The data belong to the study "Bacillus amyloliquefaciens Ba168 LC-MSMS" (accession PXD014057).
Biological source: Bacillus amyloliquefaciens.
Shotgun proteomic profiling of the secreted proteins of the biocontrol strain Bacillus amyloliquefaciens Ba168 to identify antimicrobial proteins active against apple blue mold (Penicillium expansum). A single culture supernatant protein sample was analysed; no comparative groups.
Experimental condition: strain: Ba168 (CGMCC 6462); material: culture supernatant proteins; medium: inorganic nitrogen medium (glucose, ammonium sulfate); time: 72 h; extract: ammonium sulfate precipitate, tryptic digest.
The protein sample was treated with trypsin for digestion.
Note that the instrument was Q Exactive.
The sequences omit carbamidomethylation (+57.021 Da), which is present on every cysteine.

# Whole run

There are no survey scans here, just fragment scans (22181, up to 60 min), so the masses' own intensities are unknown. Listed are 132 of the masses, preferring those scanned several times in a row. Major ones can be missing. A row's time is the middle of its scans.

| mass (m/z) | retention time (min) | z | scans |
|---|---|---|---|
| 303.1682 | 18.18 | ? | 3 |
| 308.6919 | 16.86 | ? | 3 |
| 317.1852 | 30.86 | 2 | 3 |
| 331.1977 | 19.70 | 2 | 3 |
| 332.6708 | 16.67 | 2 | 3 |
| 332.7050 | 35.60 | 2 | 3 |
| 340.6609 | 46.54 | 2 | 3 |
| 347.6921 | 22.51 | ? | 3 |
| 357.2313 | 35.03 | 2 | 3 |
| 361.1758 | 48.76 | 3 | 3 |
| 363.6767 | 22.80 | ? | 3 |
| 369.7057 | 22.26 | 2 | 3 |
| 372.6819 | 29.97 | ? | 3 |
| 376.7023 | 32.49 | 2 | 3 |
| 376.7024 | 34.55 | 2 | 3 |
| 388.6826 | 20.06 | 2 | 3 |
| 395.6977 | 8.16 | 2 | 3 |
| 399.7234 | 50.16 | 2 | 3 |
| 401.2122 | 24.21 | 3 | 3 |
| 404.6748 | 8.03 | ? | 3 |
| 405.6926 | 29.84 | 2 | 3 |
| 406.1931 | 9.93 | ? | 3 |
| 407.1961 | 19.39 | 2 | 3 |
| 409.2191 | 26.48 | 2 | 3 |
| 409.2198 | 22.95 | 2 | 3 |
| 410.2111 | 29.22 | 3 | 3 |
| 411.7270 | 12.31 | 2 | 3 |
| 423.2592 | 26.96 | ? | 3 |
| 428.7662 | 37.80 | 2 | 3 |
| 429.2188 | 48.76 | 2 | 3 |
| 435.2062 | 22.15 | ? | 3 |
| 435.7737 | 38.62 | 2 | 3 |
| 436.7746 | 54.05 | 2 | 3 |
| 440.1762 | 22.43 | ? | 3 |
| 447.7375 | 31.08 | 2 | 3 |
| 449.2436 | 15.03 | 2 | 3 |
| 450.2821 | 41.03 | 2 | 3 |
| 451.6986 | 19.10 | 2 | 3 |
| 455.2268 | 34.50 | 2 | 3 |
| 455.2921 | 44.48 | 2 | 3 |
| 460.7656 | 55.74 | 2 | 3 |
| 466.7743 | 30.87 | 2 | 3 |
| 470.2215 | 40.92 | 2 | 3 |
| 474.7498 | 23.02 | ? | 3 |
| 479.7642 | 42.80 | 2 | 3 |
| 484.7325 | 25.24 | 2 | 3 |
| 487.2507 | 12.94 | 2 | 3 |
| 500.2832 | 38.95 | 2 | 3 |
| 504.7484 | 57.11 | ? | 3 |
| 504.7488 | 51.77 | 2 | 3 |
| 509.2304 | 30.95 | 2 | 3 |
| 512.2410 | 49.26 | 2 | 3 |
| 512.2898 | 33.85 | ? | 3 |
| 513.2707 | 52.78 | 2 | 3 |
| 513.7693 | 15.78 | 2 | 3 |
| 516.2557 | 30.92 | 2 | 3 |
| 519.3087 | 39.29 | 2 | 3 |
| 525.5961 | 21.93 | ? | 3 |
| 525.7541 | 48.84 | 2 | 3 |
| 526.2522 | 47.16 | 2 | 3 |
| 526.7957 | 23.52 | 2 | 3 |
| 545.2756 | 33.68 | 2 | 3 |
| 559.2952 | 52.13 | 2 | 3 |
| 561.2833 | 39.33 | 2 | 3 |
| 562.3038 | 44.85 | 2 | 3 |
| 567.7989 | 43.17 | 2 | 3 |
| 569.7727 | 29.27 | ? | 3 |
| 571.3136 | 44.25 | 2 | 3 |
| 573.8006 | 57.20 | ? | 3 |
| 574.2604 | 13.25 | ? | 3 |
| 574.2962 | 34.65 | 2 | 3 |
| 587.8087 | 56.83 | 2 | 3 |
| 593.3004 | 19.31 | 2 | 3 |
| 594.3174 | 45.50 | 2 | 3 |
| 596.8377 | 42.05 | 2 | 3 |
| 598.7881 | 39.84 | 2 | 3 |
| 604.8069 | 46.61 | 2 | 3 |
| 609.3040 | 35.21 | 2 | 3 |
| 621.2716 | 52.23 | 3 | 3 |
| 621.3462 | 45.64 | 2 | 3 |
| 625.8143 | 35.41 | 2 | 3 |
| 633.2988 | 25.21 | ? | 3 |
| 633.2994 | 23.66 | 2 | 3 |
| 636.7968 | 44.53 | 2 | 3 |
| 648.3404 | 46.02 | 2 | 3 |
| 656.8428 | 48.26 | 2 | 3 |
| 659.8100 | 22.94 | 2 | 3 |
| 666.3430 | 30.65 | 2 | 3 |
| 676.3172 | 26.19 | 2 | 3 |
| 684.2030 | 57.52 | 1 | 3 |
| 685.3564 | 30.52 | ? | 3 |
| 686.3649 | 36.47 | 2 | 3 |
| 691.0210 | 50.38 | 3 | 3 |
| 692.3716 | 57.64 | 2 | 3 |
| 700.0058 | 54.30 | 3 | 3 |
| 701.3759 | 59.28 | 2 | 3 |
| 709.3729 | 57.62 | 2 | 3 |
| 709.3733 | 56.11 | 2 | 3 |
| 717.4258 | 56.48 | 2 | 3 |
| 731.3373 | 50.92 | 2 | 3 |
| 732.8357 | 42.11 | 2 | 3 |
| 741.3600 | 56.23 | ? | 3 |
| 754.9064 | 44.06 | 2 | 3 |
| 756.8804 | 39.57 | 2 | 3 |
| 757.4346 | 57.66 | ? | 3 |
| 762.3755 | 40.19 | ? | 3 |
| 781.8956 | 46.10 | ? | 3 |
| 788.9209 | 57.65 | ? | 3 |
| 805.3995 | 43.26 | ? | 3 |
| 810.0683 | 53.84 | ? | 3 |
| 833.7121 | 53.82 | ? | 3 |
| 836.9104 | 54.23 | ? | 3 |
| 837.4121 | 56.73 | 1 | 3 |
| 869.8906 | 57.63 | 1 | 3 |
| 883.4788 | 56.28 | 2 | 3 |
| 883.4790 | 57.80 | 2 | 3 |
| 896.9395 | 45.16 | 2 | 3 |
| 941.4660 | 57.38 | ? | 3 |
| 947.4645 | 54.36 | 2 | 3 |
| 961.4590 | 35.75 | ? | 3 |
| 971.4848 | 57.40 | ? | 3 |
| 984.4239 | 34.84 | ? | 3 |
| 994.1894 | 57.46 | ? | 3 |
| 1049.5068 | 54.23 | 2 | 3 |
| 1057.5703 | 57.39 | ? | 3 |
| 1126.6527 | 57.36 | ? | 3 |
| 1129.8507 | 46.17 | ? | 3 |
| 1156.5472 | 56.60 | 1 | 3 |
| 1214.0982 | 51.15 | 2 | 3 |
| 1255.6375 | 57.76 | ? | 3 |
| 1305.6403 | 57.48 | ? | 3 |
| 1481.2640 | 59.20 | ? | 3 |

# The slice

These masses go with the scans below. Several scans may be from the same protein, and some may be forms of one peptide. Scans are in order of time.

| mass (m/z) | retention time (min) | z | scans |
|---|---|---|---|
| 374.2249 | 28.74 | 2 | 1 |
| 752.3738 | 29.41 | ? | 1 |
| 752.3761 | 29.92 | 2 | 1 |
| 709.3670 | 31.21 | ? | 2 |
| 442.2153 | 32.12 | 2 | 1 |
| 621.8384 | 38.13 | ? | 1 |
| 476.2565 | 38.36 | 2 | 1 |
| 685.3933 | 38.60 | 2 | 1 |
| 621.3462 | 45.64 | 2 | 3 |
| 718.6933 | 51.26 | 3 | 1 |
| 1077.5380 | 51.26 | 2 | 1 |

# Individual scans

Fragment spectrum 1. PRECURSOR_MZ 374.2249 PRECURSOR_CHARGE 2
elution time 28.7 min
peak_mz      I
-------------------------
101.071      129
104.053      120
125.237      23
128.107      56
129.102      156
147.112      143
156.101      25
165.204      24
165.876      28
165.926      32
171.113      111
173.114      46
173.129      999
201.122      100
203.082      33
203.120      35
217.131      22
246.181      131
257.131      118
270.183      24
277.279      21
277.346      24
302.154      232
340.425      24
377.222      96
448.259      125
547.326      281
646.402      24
Fragment ions: 104.05 = Imm-M, 129.10 = y1-H2O, 147.11 = y1, 171.11 = int(VA), 173.13 = a2, 201.12 = b2, 246.18 = y2, 302.15 = int(VAM), 377.22 = y3, 448.26 = y4, 547.33 = y5
Suggested sequence: TVVAMVK
Match probability: 99%
Also possible: n/a
From: Fructose-bisphosphate aldolase (PV946_06670, A0A9Q3LFB4)

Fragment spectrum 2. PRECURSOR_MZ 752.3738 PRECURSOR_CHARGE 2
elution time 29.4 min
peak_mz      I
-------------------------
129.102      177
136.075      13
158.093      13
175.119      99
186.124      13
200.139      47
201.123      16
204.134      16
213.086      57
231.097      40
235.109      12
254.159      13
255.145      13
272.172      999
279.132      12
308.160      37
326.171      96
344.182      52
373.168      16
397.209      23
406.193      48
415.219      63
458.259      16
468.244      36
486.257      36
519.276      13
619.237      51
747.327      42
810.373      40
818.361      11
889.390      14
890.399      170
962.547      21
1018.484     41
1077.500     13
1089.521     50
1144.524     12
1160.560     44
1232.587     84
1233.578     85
Fragment ions: 136.08 = Imm-Y, 158.09 = y1-NH3, 175.12 = y1, 200.14 = int(AK), 213.09 = b2-H2O, 231.10 = b2, 254.16 = y2-H2O, 255.15 = y2-NH3, 272.17 = y2, 326.17 = b3-H2O, 344.18 = b3, 397.21 = b4-H2O, 415.22 = b4, 458.26 = a5, 468.24 = b5-H2O, 486.26 = b5, 619.24 = int(PNEYD), 890.40 = y7, 1018.48 = y8, 1089.52 = y9, 1160.56 = y10, 1232.59 = b11
Suggested sequence: ETLAAKPNEYDPR
Match probability: 99%
Also possible: n/a
From: Fructose-bisphosphate aldolase (PV946_06670, A0A9Q3LFB4)

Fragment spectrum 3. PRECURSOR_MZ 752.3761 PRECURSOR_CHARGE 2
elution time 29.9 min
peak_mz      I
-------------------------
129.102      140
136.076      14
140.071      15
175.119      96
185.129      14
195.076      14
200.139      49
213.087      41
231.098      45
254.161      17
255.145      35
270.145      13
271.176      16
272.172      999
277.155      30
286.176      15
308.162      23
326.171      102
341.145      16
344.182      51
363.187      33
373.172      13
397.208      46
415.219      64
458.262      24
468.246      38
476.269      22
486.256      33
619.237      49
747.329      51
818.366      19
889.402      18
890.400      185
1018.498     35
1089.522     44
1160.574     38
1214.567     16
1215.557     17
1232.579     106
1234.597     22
The same precursor as scan 2. The peaks in common include that scan's b5, b11, y1, y2, y7, y8, y9 and y10.
Fragment ions: 136.08 = Imm-Y, 175.12 = y1, 185.13 = int(LA), 200.14 = int(AK), 213.09 = b2-H2O, 231.10 = b2, 254.16 = y2-H2O, 255.15 = y2-NH3, 271.18 = int(AAK), 272.17 = y2, 286.18 = int(TLA), 326.17 = b3-H2O, 341.15 = int(PNE), 344.18 = b3, 397.21 = b4-H2O, 415.22 = b4, 458.26 = a5, 468.25 = b5-H2O, 486.26 = b5, 619.24 = int(PNEYD), 890.40 = y7, 1018.50 = y8, 1089.52 = y9, 1160.57 = y10, 1214.57 = b11-H2O, 1215.56 = b11-NH3, 1232.58 = b11
Suggested sequence: ETLAAKPNEYDPR
Match probability: 99%
Also possible: n/a
From: Fructose-bisphosphate aldolase (PV946_06670, A0A9Q3LFB4)

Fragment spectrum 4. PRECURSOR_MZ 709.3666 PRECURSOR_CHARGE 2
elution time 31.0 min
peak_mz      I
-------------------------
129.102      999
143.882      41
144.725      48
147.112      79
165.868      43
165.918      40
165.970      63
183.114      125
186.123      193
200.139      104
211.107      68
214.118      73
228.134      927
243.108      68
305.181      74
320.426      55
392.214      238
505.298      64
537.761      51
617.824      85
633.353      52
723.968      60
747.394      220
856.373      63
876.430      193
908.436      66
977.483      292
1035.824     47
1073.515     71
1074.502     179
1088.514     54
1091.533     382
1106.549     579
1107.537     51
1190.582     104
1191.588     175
Fragment ions: 129.10 = y1-H2O, 147.11 = y1, 186.12 = int(NV-CO), 200.14 = a2, 211.11 = b2-NH3, 214.12 = int(NV), 228.13 = b2, 243.11 = int(NQ), 305.18 = y3, 392.21 = y4, 505.30 = y5, 537.76 = y10-NH3^2, 633.35 = y6, 747.39 = y7, 876.43 = y8, 977.48 = y9, 1073.52 = y10-H2O, 1074.50 = y10-NH3, 1091.53 = y10, 1190.58 = y11
Suggested sequence: INVNTENQISSAK
Match probability: 99%
Also possible: n/a
From: Fructose-bisphosphate aldolase (PV946_06670, A0A9Q3LFB4)

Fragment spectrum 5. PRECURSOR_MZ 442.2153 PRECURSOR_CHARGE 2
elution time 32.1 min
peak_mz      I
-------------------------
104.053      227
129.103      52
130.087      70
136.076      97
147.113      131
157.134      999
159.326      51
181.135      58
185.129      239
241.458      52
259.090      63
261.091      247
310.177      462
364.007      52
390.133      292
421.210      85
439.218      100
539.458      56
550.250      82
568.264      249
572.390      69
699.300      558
Fragment ions: 104.05 = Imm-M, 129.10 = y1-H2O, 130.09 = y1-NH3, 136.08 = Imm-Y, 147.11 = y1, 157.13 = a2, 185.13 = b2, 259.09 = int(EE), 261.09 = int(ME), 310.18 = y2, 390.13 = int(MEE), 421.21 = y3-H2O, 439.22 = y3, 550.25 = y4-H2O, 568.26 = y4, 699.30 = y5
Suggested sequence: ALMEEYK
Match probability: 99%
Also possible: n/a
From: Fructose-bisphosphate aldolase (PV946_06670, A0A9Q3LFB4)

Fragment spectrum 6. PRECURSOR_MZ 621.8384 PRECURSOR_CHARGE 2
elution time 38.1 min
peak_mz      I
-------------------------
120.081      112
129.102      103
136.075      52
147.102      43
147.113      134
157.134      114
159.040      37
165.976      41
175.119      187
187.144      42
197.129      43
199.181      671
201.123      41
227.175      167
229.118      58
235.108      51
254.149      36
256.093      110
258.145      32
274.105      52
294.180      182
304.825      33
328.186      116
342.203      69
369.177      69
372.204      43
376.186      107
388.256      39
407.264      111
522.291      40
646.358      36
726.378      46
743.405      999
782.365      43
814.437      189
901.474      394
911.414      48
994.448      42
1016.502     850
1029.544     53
Fragment ions: 175.12 = y1, 199.18 = a2, 201.12 = int(LD-CO), 227.18 = b2, 229.12 = int(LD), 256.09 = int(DSA-H2O), 274.11 = int(DSA), 342.20 = b3, 372.20 = y6^2, 646.36 = y5, 726.38 = y6-NH3, 743.41 = y6, 814.44 = y7, 901.47 = y8, 1016.50 = y9
Suggested sequence: LLDSAPQTIER
Match probability: 99%
Also possible: n/a
From: Sporulation protein YtfJ (BKP66_11105, A0AAP7N530)

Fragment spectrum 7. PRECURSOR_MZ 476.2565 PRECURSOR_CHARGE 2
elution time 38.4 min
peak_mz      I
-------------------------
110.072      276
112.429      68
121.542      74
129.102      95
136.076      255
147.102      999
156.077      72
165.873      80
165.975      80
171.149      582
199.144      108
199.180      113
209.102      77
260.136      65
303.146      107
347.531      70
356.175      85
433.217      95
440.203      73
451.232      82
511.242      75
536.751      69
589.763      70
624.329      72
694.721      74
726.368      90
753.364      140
Fragment ions: 110.07 = Imm-H, 156.08 = y1, 171.15 = a2, 199.14 = b2, 303.15 = y2, 356.18 = int(AHF), 440.20 = y3, 451.23 = int(ELAH), 511.24 = y4, 624.33 = y5, 753.36 = y6
Suggested sequence: VVELAHFH
Match probability: 99%
Also possible: n/a
From: Fructose-bisphosphate aldolase (PV946_06670, A0A9Q3LFB4)

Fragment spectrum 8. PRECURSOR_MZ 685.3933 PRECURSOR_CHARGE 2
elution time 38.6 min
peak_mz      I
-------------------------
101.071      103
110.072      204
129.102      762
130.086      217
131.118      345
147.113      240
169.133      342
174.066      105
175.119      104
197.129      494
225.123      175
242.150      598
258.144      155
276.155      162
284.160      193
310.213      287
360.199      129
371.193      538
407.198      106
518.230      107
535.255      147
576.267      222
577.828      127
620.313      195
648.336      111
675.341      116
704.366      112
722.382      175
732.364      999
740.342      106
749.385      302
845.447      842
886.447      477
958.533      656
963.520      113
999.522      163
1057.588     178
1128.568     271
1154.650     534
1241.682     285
Fragment ions: 175.12 = y1, 284.16 = int(SPV), 310.21 = int(PVI), 360.20 = y4, 576.27 = y6, 577.83 = y12^2, 675.34 = y7, 732.36 = y8, 845.45 = y9, 958.53 = y10, 1057.59 = y11, 1154.65 = y12, 1241.68 = y13
Suggested sequence: KSPVILGVSEGAGR
Match probability: 99%
Also possible: n/a
From: Fructose-bisphosphate aldolase (PV946_06670, A0A9Q3LFB4)

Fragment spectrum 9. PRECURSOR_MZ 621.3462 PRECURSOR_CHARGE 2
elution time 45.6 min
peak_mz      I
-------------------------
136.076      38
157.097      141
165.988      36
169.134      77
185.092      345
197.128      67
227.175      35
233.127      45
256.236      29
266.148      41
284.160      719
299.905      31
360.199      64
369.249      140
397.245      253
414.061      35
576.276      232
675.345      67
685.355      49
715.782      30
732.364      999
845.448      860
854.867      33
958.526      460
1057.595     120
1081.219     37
Against scan 8, this peptide measures about 128.09 Da lighter. The peaks in common include scan 8's y4, y6, y7, y8, y9, y10 and y11.
Fragment ions: 157.10 = a2, 169.13 = int(PV-CO), 185.09 = b2, 197.13 = int(PV), 227.18 = int(IL), 266.15 = b3-H2O, 284.16 = b3, 360.20 = y4, 369.25 = a4, 397.25 = b4, 576.28 = y6, 675.35 = y7, 732.36 = y8, 845.45 = y9, 958.53 = y10, 1057.60 = y11
Suggested sequence: SPVILGVSEGAGR
Match probability: 99%
Also possible: n/a
From: Fructose-bisphosphate aldolase (PV946_06670, A0A9Q3LFB4)

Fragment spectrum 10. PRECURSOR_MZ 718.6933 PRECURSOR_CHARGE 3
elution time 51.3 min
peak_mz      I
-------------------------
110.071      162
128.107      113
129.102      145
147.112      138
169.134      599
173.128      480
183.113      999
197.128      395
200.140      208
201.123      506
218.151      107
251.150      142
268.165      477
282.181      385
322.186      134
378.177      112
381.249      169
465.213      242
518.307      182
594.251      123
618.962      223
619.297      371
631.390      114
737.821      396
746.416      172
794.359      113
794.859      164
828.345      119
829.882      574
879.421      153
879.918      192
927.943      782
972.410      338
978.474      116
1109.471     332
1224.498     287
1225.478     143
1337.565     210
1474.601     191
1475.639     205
Fragment ions: 110.07 = Imm-H, 129.10 = y1-H2O, 147.11 = y1, 169.13 = int(VP-CO), 173.13 = a2, 183.11 = b2-H2O, 197.13 = int(VP), 200.14 = y2-H2O, 201.12 = b2, 218.15 = y2, 251.15 = int(IH), 268.17 = int(PVA), 282.18 = b3-H2O, 322.19 = int(AIH), 378.18 = y3, 381.25 = int(PVAI), 465.21 = y4, 518.31 = int(PVAIH), 594.25 = y5, 618.96 = y17^3, 619.30 = y17^3 13C, 631.39 = int(PVAIHL), 737.82 = y13^2, 794.36 = y14^2, 794.86 = y14^2 13C, 828.35 = y7, 829.88 = y15^2, 879.42 = y16^2, 879.92 = y16^2 13C, 927.94 = y17^2, 972.41 = y9, 1109.47 = y10, 1224.50 = y11, 1337.57 = y12
Suggested sequence: VTVPVAIHLDHGSSFESCAK
Match probability: 99%
Also possible: n/a
From: Fructose-bisphosphate aldolase (PV946_06670, A0A9Q3LFB4)

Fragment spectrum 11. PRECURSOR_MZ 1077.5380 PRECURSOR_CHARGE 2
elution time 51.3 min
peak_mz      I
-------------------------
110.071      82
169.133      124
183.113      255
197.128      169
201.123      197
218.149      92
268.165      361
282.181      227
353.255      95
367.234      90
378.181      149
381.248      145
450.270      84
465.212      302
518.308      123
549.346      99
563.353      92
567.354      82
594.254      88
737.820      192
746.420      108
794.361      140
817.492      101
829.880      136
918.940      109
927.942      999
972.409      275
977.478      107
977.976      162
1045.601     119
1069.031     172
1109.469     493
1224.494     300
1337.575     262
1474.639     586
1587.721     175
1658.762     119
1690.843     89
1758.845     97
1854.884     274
The same neutral mass as scan 10, at another charge and at about the same time. Recurring here: that scan's y9, y10, y11, y12, y13^2, y14^2, y15^2 and y17^2.
Fragment ions: 110.07 = Imm-H, 169.13 = int(VP-CO), 183.11 = b2-H2O, 197.13 = int(VP), 201.12 = b2, 218.15 = y2, 268.17 = int(PVA), 282.18 = b3-H2O, 367.23 = int(VPVA), 378.18 = y3, 381.25 = int(PVAI), 465.21 = y4, 518.31 = int(PVAIH), 567.35 = b6, 594.25 = y5, 737.82 = y13^2, 794.36 = y14^2, 817.49 = b8, 829.88 = y15^2, 918.94 = y17-H2O^2, 927.94 = y17^2, 972.41 = y9, 977.48 = y18^2, 977.98 = y18^2 13C, 1045.60 = b10, 1069.03 = p-NH3^2, 1109.47 = y10, 1224.49 = y11, 1337.58 = y12, 1474.64 = y13, 1587.72 = y14, 1658.76 = y15, 1854.88 = y17
Suggested sequence: VTVPVAIHLDHGSSFESCAK
Match probability: 99%
Also possible: n/a
From: Fructose-bisphosphate aldolase (PV946_06670, A0A9Q3LFB4)

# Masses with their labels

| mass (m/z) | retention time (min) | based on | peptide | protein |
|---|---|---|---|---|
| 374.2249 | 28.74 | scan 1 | TVVAMVK | Fructose-bisphosphate aldolase (A0A9Q3LFB4) |
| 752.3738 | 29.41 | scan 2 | ETLAAKPNEYDPR | Fructose-bisphosphate aldolase (A0A9Q3LFB4) |
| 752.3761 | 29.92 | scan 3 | ETLAAKPNEYDPR | Fructose-bisphosphate aldolase (A0A9Q3LFB4) |
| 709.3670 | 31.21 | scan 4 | INVNTENQISSAK | Fructose-bisphosphate aldolase (A0A9Q3LFB4) |
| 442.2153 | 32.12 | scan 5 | ALMEEYK | Fructose-bisphosphate aldolase (A0A9Q3LFB4) |
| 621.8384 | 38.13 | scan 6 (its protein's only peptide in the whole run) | LLDSAPQTIER | Sporulation protein YtfJ (A0AAP7N530) (rests on one peptide) |
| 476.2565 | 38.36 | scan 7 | VVELAHFH | Fructose-bisphosphate aldolase (A0A9Q3LFB4) |
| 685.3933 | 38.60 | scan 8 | KSPVILGVSEGAGR | Fructose-bisphosphate aldolase (A0A9Q3LFB4) |
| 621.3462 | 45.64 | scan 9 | SPVILGVSEGAGR | Fructose-bisphosphate aldolase (A0A9Q3LFB4) |
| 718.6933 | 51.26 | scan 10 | VTVPVAIHLDHGSSFESCAK | Fructose-bisphosphate aldolase (A0A9Q3LFB4) |
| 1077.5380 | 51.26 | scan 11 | VTVPVAIHLDHGSSFESCAK | Fructose-bisphosphate aldolase (A0A9Q3LFB4) |

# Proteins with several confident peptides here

- Scans 1, 2, 3, 4, 5, 7, 8, 9, 10 and 11: 8 peptides of Fructose-bisphosphate aldolase (PV946_06670, A0A9Q3LFB4). These scans cover residues 42-55, 62-95, 123-130, 230-242 and 246-258 of its 285 residues.